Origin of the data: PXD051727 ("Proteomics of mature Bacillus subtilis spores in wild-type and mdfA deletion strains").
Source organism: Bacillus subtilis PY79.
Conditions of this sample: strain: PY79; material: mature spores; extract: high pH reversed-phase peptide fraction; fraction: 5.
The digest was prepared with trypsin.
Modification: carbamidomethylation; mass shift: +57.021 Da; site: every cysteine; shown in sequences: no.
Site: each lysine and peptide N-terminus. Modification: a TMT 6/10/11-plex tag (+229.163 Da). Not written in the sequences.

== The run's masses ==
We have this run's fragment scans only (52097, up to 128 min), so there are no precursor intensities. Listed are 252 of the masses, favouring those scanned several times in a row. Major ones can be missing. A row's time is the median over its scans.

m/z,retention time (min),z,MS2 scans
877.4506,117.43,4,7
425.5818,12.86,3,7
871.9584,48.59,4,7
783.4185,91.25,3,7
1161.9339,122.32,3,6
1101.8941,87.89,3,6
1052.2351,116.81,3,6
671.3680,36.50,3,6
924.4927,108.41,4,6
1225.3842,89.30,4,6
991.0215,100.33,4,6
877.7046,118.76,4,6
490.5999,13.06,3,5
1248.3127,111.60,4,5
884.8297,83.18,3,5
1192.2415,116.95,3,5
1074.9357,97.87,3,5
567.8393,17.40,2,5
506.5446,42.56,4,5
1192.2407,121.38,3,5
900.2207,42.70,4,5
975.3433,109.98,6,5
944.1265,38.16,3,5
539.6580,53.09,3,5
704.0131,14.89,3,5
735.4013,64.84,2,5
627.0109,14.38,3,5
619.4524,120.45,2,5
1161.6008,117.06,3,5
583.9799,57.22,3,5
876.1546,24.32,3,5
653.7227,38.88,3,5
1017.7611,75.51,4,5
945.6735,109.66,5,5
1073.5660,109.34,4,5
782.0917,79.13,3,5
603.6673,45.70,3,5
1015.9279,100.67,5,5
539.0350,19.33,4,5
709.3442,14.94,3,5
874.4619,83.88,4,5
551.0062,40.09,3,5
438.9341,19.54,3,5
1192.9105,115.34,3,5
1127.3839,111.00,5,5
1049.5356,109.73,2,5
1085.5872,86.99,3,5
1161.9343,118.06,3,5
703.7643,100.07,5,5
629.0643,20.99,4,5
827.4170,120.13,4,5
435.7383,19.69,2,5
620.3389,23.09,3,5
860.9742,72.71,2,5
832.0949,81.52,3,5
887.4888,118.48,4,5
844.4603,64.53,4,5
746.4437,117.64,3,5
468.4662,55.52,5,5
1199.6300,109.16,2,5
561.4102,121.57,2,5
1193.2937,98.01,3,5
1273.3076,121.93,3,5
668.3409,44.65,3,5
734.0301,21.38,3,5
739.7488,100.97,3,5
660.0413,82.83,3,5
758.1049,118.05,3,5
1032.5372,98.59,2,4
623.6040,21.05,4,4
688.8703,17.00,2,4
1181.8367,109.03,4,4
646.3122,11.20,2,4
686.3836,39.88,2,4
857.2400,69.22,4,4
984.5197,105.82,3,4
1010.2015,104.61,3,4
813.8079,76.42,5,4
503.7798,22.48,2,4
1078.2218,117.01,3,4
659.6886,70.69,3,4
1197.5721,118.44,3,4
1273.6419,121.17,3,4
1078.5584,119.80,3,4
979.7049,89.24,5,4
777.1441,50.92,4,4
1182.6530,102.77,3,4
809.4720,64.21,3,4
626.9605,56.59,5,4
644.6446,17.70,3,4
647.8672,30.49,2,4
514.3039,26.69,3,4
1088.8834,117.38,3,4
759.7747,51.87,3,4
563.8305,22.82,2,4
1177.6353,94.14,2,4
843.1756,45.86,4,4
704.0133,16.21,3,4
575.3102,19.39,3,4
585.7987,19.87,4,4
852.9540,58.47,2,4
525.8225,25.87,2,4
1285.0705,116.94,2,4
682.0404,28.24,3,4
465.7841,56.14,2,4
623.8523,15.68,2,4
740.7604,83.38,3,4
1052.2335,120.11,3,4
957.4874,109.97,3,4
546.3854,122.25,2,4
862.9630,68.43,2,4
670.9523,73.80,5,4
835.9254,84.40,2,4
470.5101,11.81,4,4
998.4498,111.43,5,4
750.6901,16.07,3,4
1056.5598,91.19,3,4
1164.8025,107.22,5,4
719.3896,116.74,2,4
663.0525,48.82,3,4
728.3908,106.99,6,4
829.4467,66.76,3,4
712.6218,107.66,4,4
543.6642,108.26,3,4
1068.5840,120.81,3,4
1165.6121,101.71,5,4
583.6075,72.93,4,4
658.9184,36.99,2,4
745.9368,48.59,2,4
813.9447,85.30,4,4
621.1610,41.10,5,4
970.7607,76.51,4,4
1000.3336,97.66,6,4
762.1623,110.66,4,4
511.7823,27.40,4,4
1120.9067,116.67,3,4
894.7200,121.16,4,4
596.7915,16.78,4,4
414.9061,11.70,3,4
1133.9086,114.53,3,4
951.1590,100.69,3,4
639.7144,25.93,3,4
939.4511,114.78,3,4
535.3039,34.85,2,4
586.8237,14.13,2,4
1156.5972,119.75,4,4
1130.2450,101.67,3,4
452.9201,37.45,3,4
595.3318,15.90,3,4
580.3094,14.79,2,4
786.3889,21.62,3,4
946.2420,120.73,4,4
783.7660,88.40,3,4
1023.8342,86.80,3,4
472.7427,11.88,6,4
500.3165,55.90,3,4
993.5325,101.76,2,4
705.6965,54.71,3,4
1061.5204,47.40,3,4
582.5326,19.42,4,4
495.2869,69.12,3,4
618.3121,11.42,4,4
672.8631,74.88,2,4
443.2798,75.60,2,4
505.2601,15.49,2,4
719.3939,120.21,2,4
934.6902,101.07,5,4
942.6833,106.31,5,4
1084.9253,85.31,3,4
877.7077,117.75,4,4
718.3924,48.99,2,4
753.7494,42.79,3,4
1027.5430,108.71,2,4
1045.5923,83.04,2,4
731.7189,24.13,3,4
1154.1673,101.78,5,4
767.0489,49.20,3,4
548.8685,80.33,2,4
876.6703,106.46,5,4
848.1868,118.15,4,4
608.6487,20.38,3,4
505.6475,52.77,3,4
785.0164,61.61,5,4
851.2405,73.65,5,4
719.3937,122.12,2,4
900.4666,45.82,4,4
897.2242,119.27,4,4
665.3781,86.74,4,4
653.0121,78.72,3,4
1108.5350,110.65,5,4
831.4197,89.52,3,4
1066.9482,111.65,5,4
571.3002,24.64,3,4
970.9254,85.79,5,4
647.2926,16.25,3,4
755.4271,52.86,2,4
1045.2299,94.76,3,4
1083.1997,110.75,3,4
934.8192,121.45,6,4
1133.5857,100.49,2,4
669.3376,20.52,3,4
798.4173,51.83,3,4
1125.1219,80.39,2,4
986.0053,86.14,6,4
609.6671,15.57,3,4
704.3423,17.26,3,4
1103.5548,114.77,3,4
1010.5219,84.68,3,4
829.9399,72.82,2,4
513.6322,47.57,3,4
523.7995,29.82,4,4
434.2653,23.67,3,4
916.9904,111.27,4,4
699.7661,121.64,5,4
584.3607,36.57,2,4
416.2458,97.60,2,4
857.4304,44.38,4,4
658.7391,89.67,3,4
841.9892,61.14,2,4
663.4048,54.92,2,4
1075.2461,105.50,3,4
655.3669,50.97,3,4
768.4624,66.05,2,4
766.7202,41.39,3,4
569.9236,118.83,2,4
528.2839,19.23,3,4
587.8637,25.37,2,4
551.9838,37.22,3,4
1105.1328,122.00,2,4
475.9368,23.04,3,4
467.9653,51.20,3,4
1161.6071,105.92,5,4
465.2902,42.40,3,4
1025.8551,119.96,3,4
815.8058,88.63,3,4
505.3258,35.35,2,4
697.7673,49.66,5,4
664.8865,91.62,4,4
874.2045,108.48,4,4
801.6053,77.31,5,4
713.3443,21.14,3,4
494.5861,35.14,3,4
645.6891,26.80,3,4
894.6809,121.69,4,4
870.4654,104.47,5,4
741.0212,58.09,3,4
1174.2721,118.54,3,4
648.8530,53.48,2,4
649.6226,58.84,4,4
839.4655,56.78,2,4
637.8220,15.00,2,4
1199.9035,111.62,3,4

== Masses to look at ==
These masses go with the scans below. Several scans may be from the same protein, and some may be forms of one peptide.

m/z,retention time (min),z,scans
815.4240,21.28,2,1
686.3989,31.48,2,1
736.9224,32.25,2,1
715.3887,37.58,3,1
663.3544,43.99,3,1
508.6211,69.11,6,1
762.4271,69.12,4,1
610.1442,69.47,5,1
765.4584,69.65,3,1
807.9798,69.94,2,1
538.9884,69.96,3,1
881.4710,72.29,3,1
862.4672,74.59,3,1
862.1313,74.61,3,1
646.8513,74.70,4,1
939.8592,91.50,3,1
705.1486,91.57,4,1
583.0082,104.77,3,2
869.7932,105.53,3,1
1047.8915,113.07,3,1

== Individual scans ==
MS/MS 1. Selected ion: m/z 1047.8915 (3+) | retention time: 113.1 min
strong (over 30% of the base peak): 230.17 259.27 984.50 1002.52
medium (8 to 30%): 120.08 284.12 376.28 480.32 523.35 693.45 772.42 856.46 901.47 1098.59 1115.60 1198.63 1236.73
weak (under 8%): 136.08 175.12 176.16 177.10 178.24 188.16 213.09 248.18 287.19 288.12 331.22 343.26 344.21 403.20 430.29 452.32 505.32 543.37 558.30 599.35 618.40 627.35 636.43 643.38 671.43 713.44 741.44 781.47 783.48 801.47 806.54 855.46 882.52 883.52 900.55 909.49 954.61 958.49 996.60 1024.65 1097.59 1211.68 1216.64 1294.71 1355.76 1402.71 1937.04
Identified fragments: immonium F at 120.08, immonium Y at 136.08, internal-PD at 213.09, tag ion at 230.17, internal-PDA at 284.12, internal-TEG at 288.12, b1 at 343.26, y1 at 376.28, a2 at 452.32, b2 at 480.32, y2 at 523.35, b7²⁺ at 558.30, y3 at 636.43, b3 at 643.38, y4 at 693.45, b4 at 772.42, y5 at 806.54, b5 at 901.47, b6-H2O at 984.50, b6 at 1002.52, y7 at 1024.65, b7-H2O at 1097.59, b7 at 1115.60, b8-H2O at 1198.63, b8 at 1216.64, y9 at 1236.73, b10 at 1402.71
Likeliest peptide: LHYEETITEGFENIPDAFLGLFK
P(correct): 0.99
Other possibilities: none in contention
Another precursor seems to contribute: GGPWLDELITYIEK, charge 2, m/z 1046.59; its peaks: b2 at 344.21, y2 at 505.32, y3 at 618.40, b4 at 627.35, y4 at 781.47, b6 at 855.46, y5 at 882.52

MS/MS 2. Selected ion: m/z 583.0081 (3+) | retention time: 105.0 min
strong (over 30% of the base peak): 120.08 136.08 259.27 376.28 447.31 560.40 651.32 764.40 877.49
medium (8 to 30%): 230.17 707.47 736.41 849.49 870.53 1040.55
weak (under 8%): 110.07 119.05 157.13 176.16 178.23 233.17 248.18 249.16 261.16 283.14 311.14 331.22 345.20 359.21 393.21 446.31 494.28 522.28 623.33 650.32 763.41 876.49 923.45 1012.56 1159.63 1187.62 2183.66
Identified fragments: immonium F at 120.08, immonium Y at 136.08, tag ion at 230.17, internal-FL-CO at 233.17, internal-FL at 261.16, internal-YF-CO at 283.14, internal-YF at 311.14, a1 at 331.22, b1 at 359.21, y1 at 376.28, y2 at 447.31, a2 at 494.28, b2 at 522.28, y3 at 560.40, a3 at 623.33, b3 at 651.32, y4 at 707.47, a4 at 736.41, b4 at 764.40, a5 at 849.49, y5 at 870.53, b5 at 877.49, a6 at 1012.56, b6 at 1040.55, a7 at 1159.63, b7 at 1187.62
Likeliest peptide: EYELLYFLAK
P(correct): 0.99
Other possibilities: none in contention

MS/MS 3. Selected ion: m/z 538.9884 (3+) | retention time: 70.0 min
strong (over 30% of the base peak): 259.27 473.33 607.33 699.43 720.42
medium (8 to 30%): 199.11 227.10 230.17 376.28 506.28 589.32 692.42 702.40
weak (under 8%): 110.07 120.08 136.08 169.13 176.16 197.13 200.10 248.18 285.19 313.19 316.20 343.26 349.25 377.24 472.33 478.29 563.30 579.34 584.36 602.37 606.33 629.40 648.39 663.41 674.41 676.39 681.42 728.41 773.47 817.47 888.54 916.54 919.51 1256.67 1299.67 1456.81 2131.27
Identified fragments: immonium F at 120.08, internal-PV-CO at 169.13, internal-PV at 197.13, internal-PE-CO at 199.11, internal-PE at 227.10, tag ion at 230.17, a1 at 349.25, y1 at 376.28, b1 at 377.24, y2 at 473.33, a2 at 478.29, b2 at 506.28, a3 at 579.34, y3-H2O at 584.36, b3-H2O at 589.32, y3 at 602.37, b3 at 607.33, y4-H2O at 681.42, a4 at 692.42, y4 at 699.43, b4-H2O at 702.40, b4 at 720.42, b5 at 817.47, a6 at 888.54, b6 at 916.54
Likeliest peptide: FETIPVPEPK
P(correct): 0.99
Other possibilities: none in contention

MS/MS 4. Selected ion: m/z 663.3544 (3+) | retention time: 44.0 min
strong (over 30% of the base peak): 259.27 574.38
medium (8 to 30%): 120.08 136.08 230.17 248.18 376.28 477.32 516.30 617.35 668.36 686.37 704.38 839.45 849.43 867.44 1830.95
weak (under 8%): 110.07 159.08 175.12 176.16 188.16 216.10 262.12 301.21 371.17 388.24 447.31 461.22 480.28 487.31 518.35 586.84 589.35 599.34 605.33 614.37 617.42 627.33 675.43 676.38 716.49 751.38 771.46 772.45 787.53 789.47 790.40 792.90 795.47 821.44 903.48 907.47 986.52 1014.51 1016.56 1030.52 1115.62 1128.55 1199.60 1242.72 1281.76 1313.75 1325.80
Identified fragments: immonium F at 120.08, immonium Y at 136.08, internal-SQ at 216.10, tag ion at 230.17, internal-FN at 262.12, b1 at 301.21, y1 at 376.28, b2 at 388.24, y2 at 477.32, b3 at 516.30, y3 at 574.38, a4 at 589.35, b4-H2O at 599.34, b4 at 617.35, y4 at 675.43, a5 at 676.38, b5 at 704.38, y5-H2O at 771.46, y5 at 789.47, a6 at 839.45, b6-H2O at 849.43, b6 at 867.44, a7 at 986.52, b7 at 1014.51, b8 at 1128.55, b9 at 1199.60
Likeliest peptide: ASQTSYFNANTPTK
P(correct): 0.99
Other possibilities: none in contention

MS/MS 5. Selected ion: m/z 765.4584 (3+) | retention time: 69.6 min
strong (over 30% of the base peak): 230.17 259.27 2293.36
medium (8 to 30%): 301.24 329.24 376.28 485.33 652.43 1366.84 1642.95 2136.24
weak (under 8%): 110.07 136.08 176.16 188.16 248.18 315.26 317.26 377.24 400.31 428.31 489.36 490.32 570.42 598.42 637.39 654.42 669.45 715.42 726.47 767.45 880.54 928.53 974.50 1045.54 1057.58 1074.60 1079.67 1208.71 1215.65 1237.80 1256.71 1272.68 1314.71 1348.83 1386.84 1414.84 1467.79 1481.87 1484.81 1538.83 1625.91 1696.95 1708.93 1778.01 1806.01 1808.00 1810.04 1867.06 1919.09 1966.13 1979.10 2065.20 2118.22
Identified fragments: immonium Y at 136.08, tag ion at 230.17, a1 at 301.24, b1 at 329.24, y1 at 376.28, a2 at 400.31, b2 at 428.31, b3 at 485.33, y2 at 489.36, a4 at 570.42, b4 at 598.42, y3 at 652.43, b5 at 669.45, internal-DEKI at 715.42, b6 at 726.47, y4 at 767.45, y5 at 880.54, b8 at 928.53, b9 at 1057.58, y6 at 1237.80, y7-H2O at 1348.83, y7 at 1366.84, a10 at 1386.84, b10 at 1414.84, y8 at 1481.87, y10 at 1625.91, b12 at 1642.95, y11 at 1696.95, a13 at 1778.01, b13 at 1806.01, y12 at 1810.04, y13 at 1867.06, b14 at 1919.09, y14 at 1966.13
Likeliest peptide: VVGIAGSDEKIDYLK
P(correct): 0.99
Other possibilities: none in contention

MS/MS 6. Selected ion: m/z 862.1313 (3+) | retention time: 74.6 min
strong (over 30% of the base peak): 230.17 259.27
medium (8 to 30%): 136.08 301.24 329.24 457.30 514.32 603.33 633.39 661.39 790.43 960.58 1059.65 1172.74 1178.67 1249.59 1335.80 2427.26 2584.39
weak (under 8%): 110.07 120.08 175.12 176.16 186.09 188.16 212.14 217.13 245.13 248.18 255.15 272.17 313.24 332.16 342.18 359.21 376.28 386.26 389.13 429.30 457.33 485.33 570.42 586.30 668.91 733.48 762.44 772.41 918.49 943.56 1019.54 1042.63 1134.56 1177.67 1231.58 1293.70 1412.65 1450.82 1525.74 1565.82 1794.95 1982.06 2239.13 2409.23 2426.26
Identified fragments: immonium F at 120.08, immonium Y at 136.08, y1 at 175.12, internal-QG at 186.09, tag ion at 230.17, y4-NH3²⁺ at 245.13, y2-NH3 at 255.15, y2 at 272.17, a1 at 301.24, b1 at 329.24, internal-PFS at 332.16, y3-NH3 at 342.18, y3 at 359.21, internal-GTDD at 389.13, a2 at 429.30, b2 at 457.30, internal-VK at 457.33, b3 at 514.32, internal-IVK at 570.42, y5-NH3 at 586.30, y5 at 603.33, a4 at 633.39, b4 at 661.39, internal-YIVK at 733.48, a5 at 762.44, b5 at 790.43, b7 at 918.49, y6-NH3 at 943.56, y6 at 960.58, b8 at 1019.54, y7-NH3 at 1042.63, y7 at 1059.65, b9 at 1134.56, y8 at 1172.74, b10-H2O at 1231.58, b10 at 1249.59, y9 at 1335.80, b11 at 1412.65, y10 at 1450.82, b12 at 1525.74, y14 at 1794.95, b14 at 1982.06, y18-NH3 at 2239.13, parent at 2584.39
Likeliest peptide: VQGFEAGTDDYIVKPFSPR
P(correct): 0.99
Other possibilities: none in contention

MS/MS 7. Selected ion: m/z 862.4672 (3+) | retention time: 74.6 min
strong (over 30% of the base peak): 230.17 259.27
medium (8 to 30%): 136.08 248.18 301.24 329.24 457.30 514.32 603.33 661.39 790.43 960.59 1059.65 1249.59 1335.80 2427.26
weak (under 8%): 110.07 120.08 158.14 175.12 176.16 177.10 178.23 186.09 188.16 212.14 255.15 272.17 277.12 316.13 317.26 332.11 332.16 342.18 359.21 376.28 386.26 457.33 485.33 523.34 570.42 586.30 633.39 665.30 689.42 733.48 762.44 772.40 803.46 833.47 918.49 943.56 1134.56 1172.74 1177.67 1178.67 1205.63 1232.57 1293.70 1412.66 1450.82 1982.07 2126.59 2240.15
Identified fragments: immonium F at 120.08, immonium Y at 136.08, y1 at 175.12, internal-QG at 186.09, tag ion at 230.17, y2-NH3 at 255.15, y2 at 272.17, internal-FE at 277.12, a1 at 301.24, b1 at 329.24, internal-TDD at 332.11, internal-PFS at 332.16, y3-NH3 at 342.18, y3 at 359.21, b2 at 457.30, internal-VK at 457.33, b3 at 514.32, internal-IVK at 570.42, y5-NH3 at 586.30, y5 at 603.33, a4 at 633.39, b4 at 661.39, internal-KPFS at 689.42, internal-YIVK at 733.48, a5 at 762.44, b5 at 790.43, b7 at 918.49, y6-NH3 at 943.56, y6 at 960.59, y7 at 1059.65, b9 at 1134.56, y8 at 1172.74, b10-NH3 at 1232.57, b10 at 1249.59, y9 at 1335.80, b11 at 1412.66, y10 at 1450.82, b14 at 1982.07
Likeliest peptide: VQGFEAGTDDYIVKPFSPR via the M+1 peak
P(correct): 0.99
Other possibilities: none in contention

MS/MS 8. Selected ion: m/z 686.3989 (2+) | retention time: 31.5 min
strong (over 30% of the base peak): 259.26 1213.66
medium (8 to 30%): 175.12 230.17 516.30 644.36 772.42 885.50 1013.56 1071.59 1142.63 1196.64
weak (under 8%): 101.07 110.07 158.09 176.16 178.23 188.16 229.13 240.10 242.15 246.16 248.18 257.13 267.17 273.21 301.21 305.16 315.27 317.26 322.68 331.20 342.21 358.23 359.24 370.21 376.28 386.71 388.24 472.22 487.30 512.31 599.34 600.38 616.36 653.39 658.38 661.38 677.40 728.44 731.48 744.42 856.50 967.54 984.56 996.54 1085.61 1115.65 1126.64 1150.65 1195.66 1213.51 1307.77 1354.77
Identified fragments: immonium Q at 101.07, y1-NH3 at 158.09, y1 at 175.12, y2-NH3 at 229.13, tag ion at 230.17, y2 at 246.16, a1 at 273.21, b1 at 301.21, y3-NH3 at 342.21, y3 at 359.24, internal-QQI at 370.21, b2 at 388.24, internal-SQQQ at 472.22, y4 at 487.30, b3 at 516.30, y5 at 600.38, a4 at 616.36, b4 at 644.36, parent-H2O²⁺ at 677.40, y6 at 728.44, a5 at 744.42, b5 at 772.42, y7 at 856.50, b6 at 885.50, y8-NH3 at 967.54, y8 at 984.56, b7-NH3 at 996.54, b7 at 1013.56, y9 at 1071.59, b8 at 1126.64
Likeliest peptide: ASQQQIQLAR
P(correct): 0.99
Other possibilities: none in contention

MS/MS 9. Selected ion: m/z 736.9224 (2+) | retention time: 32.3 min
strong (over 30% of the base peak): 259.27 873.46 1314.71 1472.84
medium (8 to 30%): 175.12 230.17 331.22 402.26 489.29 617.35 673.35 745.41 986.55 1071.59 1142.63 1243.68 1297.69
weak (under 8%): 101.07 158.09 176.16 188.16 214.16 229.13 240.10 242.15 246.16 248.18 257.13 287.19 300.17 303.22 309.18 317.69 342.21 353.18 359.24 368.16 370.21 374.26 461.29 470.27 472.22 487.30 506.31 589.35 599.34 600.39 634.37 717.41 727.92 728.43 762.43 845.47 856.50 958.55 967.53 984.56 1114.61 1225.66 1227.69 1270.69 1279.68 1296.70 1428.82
Compared with scan 8, the neutral mass is about 101.05 Da heavier. Recurring here: scan 8's y1, y2, y3, y4, y5, y7, y8 and y9. Moved by the same mass: scan 8's b1 to 402.26 (b2 here), b2 to 489.29 (b3 here), b3 to 617.35 (b4 here), b4 to 745.41 (b5 here), b5 to 873.46 (b6 here).
Identified fragments: immonium Q at 101.07, y1-NH3 at 158.09, y1 at 175.12, y2-NH3 at 229.13, tag ion at 230.17, y2 at 246.16, a1 at 303.22, b1 at 331.22, y3-NH3 at 342.21, y3 at 359.24, internal-QQI at 370.21, a2 at 374.26, b2 at 402.26, a3 at 461.29, y4-NH3 at 470.27, internal-SQQQ at 472.22, y4 at 487.30, b3 at 489.29, a4 at 589.35, b4-H2O at 599.34, y5 at 600.39, b4 at 617.35, a5 at 717.41, parent-H2O²⁺ at 727.92, b5 at 745.41, a6 at 845.47, y7 at 856.50, b6 at 873.46, a7 at 958.55, y8-NH3 at 967.53, y8 at 984.56, b7 at 986.55, y9 at 1071.59, b8 at 1114.61, y10 at 1142.63, b9 at 1227.69, parent at 1472.84
Likeliest peptide: TASQQQIQLAR
P(correct): 0.99
Other possibilities: none in contention

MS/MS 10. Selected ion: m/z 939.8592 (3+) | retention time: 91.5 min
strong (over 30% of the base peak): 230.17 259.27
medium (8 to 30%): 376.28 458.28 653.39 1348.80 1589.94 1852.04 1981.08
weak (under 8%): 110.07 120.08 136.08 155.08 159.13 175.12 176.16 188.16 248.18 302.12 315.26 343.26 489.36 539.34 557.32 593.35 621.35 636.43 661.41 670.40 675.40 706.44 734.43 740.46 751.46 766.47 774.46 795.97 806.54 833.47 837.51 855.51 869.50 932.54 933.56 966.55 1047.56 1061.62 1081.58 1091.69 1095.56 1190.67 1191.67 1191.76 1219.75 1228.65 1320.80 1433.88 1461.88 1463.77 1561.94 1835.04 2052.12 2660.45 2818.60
Identified fragments: immonium F at 120.08, immonium Y at 136.08, tag ion at 230.17, a1 at 315.26, b1 at 343.26, y1 at 376.28, b2 at 458.28, y2 at 539.34, a3 at 593.35, b3 at 621.35, y3 at 653.39, a4 at 706.44, b4 at 734.43, y4 at 766.47, y5 at 837.51, y6 at 966.55, y7 at 1081.58, b5 at 1091.69, a6 at 1191.76, b6 at 1219.75, y8 at 1228.65, a7 at 1320.80, b7 at 1348.80, a8 at 1433.88, b8 at 1461.88, a9 at 1561.94, b9 at 1589.94, b11 at 1852.04, b12 at 1981.08, b13 at 2052.12
Likeliest peptide: IDYLKQELQFDEAINYK
P(correct): 0.99
Other possibilities: none in contention

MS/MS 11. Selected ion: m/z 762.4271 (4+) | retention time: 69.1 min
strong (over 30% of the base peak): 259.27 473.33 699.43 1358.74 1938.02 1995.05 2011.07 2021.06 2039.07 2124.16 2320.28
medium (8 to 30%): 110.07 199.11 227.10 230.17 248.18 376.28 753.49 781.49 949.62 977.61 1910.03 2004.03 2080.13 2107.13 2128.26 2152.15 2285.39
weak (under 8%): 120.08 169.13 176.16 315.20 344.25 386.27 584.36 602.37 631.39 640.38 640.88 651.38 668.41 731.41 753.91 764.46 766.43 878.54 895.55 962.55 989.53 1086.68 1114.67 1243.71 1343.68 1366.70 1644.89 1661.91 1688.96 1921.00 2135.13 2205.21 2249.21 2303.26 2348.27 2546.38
Against scan 3, this peptide measures about 1431.74 Da heavier. Recurring here: that scan's y1, y2, y3 and y4. Moved by the same mass: that scan's b2 to 1938.02 (b14 here), b3 to 2039.07 (b15 here), b4 to 2152.15 (b16 here), b5 to 2249.21 (b17 here), b6 to 2348.27 (b18 here).
Identified fragments: immonium H at 110.07, immonium F at 120.08, internal-PE-CO at 199.11, internal-PE at 227.10, tag ion at 230.17, y1 at 376.28, b1 at 386.27, y2 at 473.33, y3-H2O at 584.36, y3 at 602.37, b4-NH3 at 651.38, b4 at 668.41, y4 at 699.43, a5 at 753.49, b5-NH3 at 764.46, b5 at 781.49, b6 at 878.54, y6 at 895.55, a7 at 949.62, b7 at 977.61, a8 at 1086.68, b8 at 1114.67, b9 at 1243.71, b10 at 1358.74, b12-NH3 at 1644.89, b12 at 1661.91, y12 at 1688.96, a14 at 1910.03, b14-NH3 at 1921.00, b14 at 1938.02, a15 at 2011.07, b15-H2O at 2021.06, b15 at 2039.07, a16 at 2124.16, b16-NH3 at 2135.13, b16 at 2152.15, b17 at 2249.21, a18 at 2320.28, b18 at 2348.27, y20-H2O at 2546.38
Likeliest peptide: RPQGIPVHEDFRFETIPVPEPK
P(correct): 0.99
Other possibilities: none in contention

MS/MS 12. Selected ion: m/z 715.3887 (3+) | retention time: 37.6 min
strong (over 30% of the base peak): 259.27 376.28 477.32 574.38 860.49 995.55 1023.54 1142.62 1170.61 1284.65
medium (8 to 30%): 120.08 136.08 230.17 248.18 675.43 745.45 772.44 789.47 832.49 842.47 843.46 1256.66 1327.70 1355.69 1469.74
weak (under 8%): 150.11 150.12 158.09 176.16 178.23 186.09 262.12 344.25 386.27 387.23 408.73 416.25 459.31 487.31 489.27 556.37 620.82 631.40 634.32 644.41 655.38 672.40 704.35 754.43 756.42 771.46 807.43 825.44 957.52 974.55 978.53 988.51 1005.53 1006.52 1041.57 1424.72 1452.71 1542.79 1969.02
Compared with scan 4, this peptide measures about 156.10 Da heavier. Recurring here: that scan's y1, y2, y3, y4 and y5. Moved by the same mass: scan 4's b3 to 672.40 (b4 here), b5 to 860.49 (b6 here), b6 to 1023.54 (b7 here), b7 to 1170.61 (b8 here), b8 to 1284.65 (b9 here).
Identified fragments: immonium F at 120.08, immonium Y at 136.08, internal-NA-CO at 158.09, internal-NA at 186.09, tag ion at 230.17, internal-FN at 262.12, y1 at 376.28, b1 at 386.27, b5²⁺ at 387.23, y2-H2O at 459.31, y2 at 477.32, y3-H2O at 556.37, y3 at 574.38, b9-NH3²⁺ at 634.32, a4 at 644.41, b4-NH3 at 655.38, b4 at 672.40, y4 at 675.43, b5-NH3 at 756.42, y5-H2O at 771.46, y5-NH3 at 772.44, y5 at 789.47, a6 at 832.49, b6-H2O at 842.47, b6 at 860.49, y7-NH3 at 957.52, y7 at 974.55, a7 at 995.55, b7-H2O at 1005.53, b7-NH3 at 1006.52, b7 at 1023.54, a8 at 1142.62, b8 at 1170.61, a9 at 1256.66, b9 at 1284.65, a10 at 1327.70, b10 at 1355.69, b11-NH3 at 1452.71, b11 at 1469.74
Likeliest peptide: RASQTSYFNANTPTK
P(correct): 0.99
Other possibilities: none in contention

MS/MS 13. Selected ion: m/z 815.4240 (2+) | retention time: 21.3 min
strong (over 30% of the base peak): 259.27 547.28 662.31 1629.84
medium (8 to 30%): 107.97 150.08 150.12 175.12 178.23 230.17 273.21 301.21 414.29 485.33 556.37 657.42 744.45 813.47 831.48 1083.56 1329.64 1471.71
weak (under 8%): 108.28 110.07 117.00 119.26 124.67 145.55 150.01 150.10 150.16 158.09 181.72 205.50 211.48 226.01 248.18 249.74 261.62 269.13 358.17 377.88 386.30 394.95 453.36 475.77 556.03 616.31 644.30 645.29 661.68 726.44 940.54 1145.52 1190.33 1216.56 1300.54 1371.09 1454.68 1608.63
Identified fragments: none made
Likeliest peptide: not identified

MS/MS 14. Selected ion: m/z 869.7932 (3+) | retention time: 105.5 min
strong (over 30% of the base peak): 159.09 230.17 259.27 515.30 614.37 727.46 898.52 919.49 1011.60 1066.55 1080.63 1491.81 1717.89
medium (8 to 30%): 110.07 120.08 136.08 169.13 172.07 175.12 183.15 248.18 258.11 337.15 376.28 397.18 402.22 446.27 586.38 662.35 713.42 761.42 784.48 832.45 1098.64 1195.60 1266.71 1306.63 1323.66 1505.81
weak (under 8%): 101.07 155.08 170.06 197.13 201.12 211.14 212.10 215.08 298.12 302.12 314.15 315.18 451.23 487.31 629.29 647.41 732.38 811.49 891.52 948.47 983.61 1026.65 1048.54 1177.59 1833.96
Identified fragments: immonium Q at 101.07, immonium F at 120.08, immonium W at 159.09, internal-GN at 172.07, y1 at 175.12, internal-LS at 201.12, tag ion at 230.17, internal-QE at 258.11, b2 at 402.22, y4 at 446.27, a3 at 487.31, b3 at 515.30, a4 at 586.38, b4 at 614.37, y6 at 662.35, b5 at 727.46, y7 at 761.42, b6 at 784.48, y8 at 832.45, b7 at 898.52, y9 at 919.49, a8 at 983.61, b8 at 1011.60, y10-H2O at 1048.54, y10 at 1066.55, b9-H2O at 1080.63, b9 at 1098.64, y11-H2O at 1177.59, y11 at 1195.60, b10-H2O at 1266.71, y12-NH3 at 1306.63, y12 at 1323.66
Likeliest peptide: GDIVIGNLSWQEFSAVSESALR
P(correct): 0.99
Other possibilities: none in contention

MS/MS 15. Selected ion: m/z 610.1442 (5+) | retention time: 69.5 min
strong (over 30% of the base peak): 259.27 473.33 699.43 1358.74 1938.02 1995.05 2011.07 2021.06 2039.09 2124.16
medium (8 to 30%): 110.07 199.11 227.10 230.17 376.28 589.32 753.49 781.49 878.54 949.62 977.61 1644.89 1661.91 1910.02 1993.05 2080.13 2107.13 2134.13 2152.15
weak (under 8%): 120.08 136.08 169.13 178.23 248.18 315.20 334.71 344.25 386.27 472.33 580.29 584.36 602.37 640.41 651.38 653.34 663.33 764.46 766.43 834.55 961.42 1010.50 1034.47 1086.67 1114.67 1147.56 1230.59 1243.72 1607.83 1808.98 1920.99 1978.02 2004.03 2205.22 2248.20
Same neutral mass as scan 11, at another charge and at about the same time. The peaks in common include that scan's b12, b14, b15, b16, y1, y2, y3 and y4.
Identified fragments: immonium H at 110.07, immonium F at 120.08, internal-PE-CO at 199.11, internal-PE at 227.10, tag ion at 230.17, b4²⁺ at 334.71, y1 at 376.28, b1 at 386.27, y2 at 473.33, internal-FRFE at 580.29, y3-H2O at 584.36, y3 at 602.37, b4-NH3 at 651.38, y4 at 699.43, a5 at 753.49, b5-NH3 at 764.46, b5 at 781.49, b6 at 878.54, a7 at 949.62, b7 at 977.61, a8 at 1086.67, b8 at 1114.67, b9 at 1243.72, b10 at 1358.74, b12-NH3 at 1644.89, b12 at 1661.91, b13 at 1808.98, a14 at 1910.02, b14-NH3 at 1920.99, b14 at 1938.02, a15 at 2011.07, b15-H2O at 2021.06, b15 at 2039.09, a16 at 2124.16, b16-H2O at 2134.13, b16 at 2152.15, y17-H2O at 2248.20
Likeliest peptide: RPQGIPVHEDFRFETIPVPEPK
P(correct): 0.99
Other possibilities: none in contention

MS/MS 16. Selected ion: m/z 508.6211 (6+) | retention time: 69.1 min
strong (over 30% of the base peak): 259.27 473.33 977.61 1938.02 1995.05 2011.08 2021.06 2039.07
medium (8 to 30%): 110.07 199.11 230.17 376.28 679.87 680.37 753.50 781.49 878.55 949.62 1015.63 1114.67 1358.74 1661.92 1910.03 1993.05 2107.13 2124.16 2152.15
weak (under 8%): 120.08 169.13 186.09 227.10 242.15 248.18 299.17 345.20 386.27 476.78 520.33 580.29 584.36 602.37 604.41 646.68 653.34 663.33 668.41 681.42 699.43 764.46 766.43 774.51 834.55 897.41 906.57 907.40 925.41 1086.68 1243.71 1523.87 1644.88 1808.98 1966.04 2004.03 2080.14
The same neutral mass as scan 15, at another charge and at about the same time. Recurring here: that scan's b13, b14, b15, b16, y1, y2, y3 and y4.
Identified fragments: immonium H at 110.07, immonium F at 120.08, internal-QG at 186.09, internal-PE-CO at 199.11, internal-PE at 227.10, tag ion at 230.17, internal-QGI at 299.17, y1 at 376.28, b1 at 386.27, y2 at 473.33, internal-FRFE at 580.29, y3-H2O at 584.36, y3 at 602.37, b14³⁺ at 646.68, b4 at 668.41, b10²⁺ at 679.87, b15³⁺ at 680.37, y4-H2O at 681.42, y4 at 699.43, a5 at 753.50, b5-NH3 at 764.46, b5 at 781.49, b6 at 878.55, a7 at 949.62, b7 at 977.61, a8 at 1086.68, b8 at 1114.67, b9 at 1243.71, b10 at 1358.74, b12-NH3 at 1644.88, b12 at 1661.92, b13 at 1808.98, a14 at 1910.03, b14 at 1938.02, a15 at 2011.08, b15-H2O at 2021.06, b15 at 2039.07, a16 at 2124.16, b16 at 2152.15
Likeliest peptide: RPQGIPVHEDFRFETIPVPEPK
P(correct): 0.99
Other possibilities: none in contention

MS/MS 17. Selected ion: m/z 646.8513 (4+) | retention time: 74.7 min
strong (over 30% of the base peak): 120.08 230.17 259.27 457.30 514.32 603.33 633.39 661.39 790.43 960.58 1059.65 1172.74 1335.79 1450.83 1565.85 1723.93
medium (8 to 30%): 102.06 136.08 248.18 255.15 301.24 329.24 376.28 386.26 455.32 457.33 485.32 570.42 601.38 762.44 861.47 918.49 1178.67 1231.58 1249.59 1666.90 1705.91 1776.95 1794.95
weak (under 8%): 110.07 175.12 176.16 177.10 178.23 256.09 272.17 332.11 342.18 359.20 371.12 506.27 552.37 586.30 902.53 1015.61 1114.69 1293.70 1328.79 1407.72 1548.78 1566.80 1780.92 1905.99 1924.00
Same neutral mass as scan 6, at another charge and at about the same time. Shared peaks include scan 6's y3, y5, y6, y7, y8, y9, y10 and y14.
Identified fragments: immonium E at 102.06, immonium F at 120.08, immonium Y at 136.08, y1 at 175.12, tag ion at 230.17, y2-NH3 at 255.15, y2 at 272.17, a1 at 301.24, b1 at 329.24, internal-TDD at 332.11, y3-NH3 at 342.18, y3 at 359.20, internal-KP at 455.32, b2 at 457.30, internal-VK at 457.33, y4 at 506.27, b3 at 514.32, internal-IVK at 570.42, y5-NH3 at 586.30, y5 at 603.33, a4 at 633.39, b4 at 661.39, a5 at 762.44, b5 at 790.43, b6 at 861.47, b7 at 918.49, y6 at 960.58, y7 at 1059.65, y8 at 1172.74, b10-H2O at 1231.58, b10 at 1249.59, y9 at 1335.79, y10 at 1450.83, y11 at 1565.85, y12 at 1666.90, y13-H2O at 1705.91, y13 at 1723.93, y14-H2O at 1776.95, y14 at 1794.95, y15-H2O at 1905.99, y15 at 1924.00
Likeliest peptide: VQGFEAGTDDYIVKPFSPR
P(correct): 0.99
Other possibilities: none in contention

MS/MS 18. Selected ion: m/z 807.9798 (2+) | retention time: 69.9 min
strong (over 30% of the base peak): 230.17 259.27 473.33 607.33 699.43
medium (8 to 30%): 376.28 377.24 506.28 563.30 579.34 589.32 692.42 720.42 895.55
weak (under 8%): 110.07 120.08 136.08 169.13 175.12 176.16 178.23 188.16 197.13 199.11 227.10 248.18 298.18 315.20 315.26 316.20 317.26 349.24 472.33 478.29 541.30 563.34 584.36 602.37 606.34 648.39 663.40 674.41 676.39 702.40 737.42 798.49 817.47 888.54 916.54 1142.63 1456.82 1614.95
The same neutral mass as scan 3, at another charge and at about the same time. The peaks in common include that scan's b3, b4, b5, b6, y1, y2, y3 and y4.
Identified fragments: immonium F at 120.08, internal-PV-CO at 169.13, internal-PV at 197.13, internal-PE-CO at 199.11, internal-PE at 227.10, tag ion at 230.17, a1 at 349.24, y1 at 376.28, b1 at 377.24, y2 at 473.33, a2 at 478.29, b2 at 506.28, a3 at 579.34, y3-H2O at 584.36, b3-H2O at 589.32, y3 at 602.37, b3 at 607.33, a4 at 692.42, y4 at 699.43, b4-H2O at 702.40, b4 at 720.42, y5 at 798.49, b5 at 817.47, a6 at 888.54, y6 at 895.55, b6 at 916.54, b8 at 1142.63, parent at 1614.95
Likeliest peptide: FETIPVPEPK
P(correct): 0.99
Other possibilities: none in contention

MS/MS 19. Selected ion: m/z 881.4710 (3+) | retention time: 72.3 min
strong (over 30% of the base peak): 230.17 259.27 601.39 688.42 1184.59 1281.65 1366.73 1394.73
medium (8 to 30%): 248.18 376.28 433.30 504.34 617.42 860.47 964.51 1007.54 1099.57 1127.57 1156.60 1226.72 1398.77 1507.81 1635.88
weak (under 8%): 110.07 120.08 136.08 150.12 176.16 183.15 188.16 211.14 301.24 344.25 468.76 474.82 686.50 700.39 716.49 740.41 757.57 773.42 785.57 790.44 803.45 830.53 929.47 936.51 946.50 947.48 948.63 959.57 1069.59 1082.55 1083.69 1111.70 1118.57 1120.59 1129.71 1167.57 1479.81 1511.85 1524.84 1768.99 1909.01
Identified fragments: immonium F at 120.08, immonium Y at 136.08, internal-PL-CO at 183.15, internal-PL at 211.14, tag ion at 230.17, y1 at 376.28, y2 at 433.30, y3 at 504.34, y4 at 601.39, y5 at 688.42, b4-NH3 at 773.42, b4 at 790.44, y6 at 803.45, y7 at 860.47, a6 at 936.51, b6-H2O at 946.50, b6-NH3 at 947.48, b6 at 964.51, y8 at 1007.54, a7 at 1099.57, y9-NH3 at 1118.57, b7 at 1127.57, a8 at 1156.60, b8-NH3 at 1167.57, b8 at 1184.59, b9 at 1281.65, a10 at 1366.73, b10 at 1394.73, a11 at 1479.81, b11 at 1507.81, b12 at 1635.88
Likeliest peptide: RQFESSYGPLLQFGN(+0.98)SPAGK
P(correct): 0.99
Other possibilities: none in contention

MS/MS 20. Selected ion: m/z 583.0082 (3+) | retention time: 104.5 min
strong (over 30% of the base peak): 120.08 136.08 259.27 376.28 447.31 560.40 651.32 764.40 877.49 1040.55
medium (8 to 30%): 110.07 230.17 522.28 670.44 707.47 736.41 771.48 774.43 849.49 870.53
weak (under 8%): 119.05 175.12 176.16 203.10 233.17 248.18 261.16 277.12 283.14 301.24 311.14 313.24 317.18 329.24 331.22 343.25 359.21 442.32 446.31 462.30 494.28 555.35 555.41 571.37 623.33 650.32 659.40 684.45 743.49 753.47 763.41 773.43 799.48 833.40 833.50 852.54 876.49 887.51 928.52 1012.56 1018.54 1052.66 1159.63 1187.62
The same precursor as scan 2. Shared peaks include that scan's b5, b6, b7, y1, y2, y3, y4 and y5.
Identified fragments: immonium F at 120.08, immonium Y at 136.08, tag ion at 230.17, internal-FL-CO at 233.17, internal-FL at 261.16, internal-YF-CO at 283.14, internal-YF at 311.14, a1 at 331.22, b1 at 359.21, y1 at 376.28, y2 at 447.31, a2 at 494.28, b2 at 522.28, y3 at 560.40, a3 at 623.33, b3 at 651.32, y4 at 707.47, a4 at 736.41, b4 at 764.40, a5 at 849.49, y5 at 870.53, b5 at 877.49, a6 at 1012.56, b6 at 1040.55, a7 at 1159.63, b7 at 1187.62
Likeliest peptide: EYELLYFLAK
P(correct): 0.99
Other possibilities: none in contention

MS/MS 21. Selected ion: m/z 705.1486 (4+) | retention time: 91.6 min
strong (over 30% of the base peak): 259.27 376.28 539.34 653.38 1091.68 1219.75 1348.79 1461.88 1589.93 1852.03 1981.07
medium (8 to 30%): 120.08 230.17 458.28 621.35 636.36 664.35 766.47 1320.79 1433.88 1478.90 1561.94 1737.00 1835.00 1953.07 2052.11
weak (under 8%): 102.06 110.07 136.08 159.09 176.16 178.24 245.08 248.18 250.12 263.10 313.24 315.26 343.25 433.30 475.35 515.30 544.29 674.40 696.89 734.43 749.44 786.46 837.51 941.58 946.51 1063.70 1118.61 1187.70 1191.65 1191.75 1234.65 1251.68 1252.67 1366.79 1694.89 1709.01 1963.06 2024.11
The same neutral mass as scan 10, in a different charge state and at about the same time. Shared peaks include that scan's b11, b12, b13, y1, y2, y3, y4 and y5.
Identified fragments: immonium E at 102.06, immonium F at 120.08, immonium Y at 136.08, tag ion at 230.17, internal-DE at 245.08, internal-FD at 263.10, a1 at 315.26, b1 at 343.25, y1 at 376.28, b2 at 458.28, y2 at 539.34, b3 at 621.35, y3-NH3 at 636.36, y3 at 653.38, b4 at 734.43, y4-NH3 at 749.44, y4 at 766.47, b9-H2O²⁺ at 786.46, y5 at 837.51, a5 at 1063.70, b5 at 1091.68, a6 at 1191.75, b6 at 1219.75, a7 at 1320.79, b7 at 1348.79, a8 at 1433.88, b8 at 1461.88, a9 at 1561.94, b9 at 1589.93, a10 at 1709.01, b10 at 1737.00, b11-NH3 at 1835.00, b11 at 1852.03, a12 at 1953.07, b12-H2O at 1963.06, b12 at 1981.07, a13 at 2024.11, b13 at 2052.11
Likeliest peptide: IDYLKQELQFDEAINYK
P(correct): 0.99
Other possibilities: none in contention

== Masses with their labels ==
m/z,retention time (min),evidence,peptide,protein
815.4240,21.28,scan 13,no label,-
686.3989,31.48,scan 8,ASQQQIQLAR,yfmJ
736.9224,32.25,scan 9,TASQQQIQLAR,yfmJ
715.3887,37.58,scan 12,RASQTSYFNANTPTK,resD
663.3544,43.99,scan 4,ASQTSYFNANTPTK,resD
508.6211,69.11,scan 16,RPQGIPVHEDFRFETIPVPEPK,yfmJ
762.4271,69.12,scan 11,RPQGIPVHEDFRFETIPVPEPK,yfmJ
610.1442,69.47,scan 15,RPQGIPVHEDFRFETIPVPEPK,yfmJ
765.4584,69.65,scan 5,VVGIAGSDEKIDYLK,yfmJ
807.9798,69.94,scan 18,FETIPVPEPK,yfmJ
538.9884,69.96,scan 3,FETIPVPEPK,yfmJ
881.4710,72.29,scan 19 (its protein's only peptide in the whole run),RQFESSYGPLLQFGN(+0.98)SPAGK,cotJB (rests on one peptide)
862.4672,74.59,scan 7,VQGFEAGTDDYIVKPFSPR via the M+1 peak,resD
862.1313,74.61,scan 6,VQGFEAGTDDYIVKPFSPR,resD
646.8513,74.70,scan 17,VQGFEAGTDDYIVKPFSPR,resD
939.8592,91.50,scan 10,IDYLKQELQFDEAINYK,yfmJ
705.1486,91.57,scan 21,IDYLKQELQFDEAINYK,yfmJ
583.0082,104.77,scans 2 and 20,EYELLYFLAK,resD
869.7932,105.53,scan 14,GDIVIGNLSWQEFSAVSESALR,yfmJ
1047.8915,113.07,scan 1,LHYEETITEGFENIPDAFLGLFK,yfmJ

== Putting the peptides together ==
- Scans 1, 3, 5, 8, 9, 10, 11, 14, 15, 16, 18 and 21: 8 peptides of Putative NADP-dependent oxidoreductase YfmJ (yfmJ, O34812). These scans cover residues 2-34, 89-110, 173-199 and 302-324 of its 339 residues.
- Scans 2, 4, 6, 7, 12, 17 and 20: 4 peptides of Transcriptional regulatory protein ResD (resD, P35163). These scans cover residues 93-111, 123-137 and 167-176 of its 240 residues.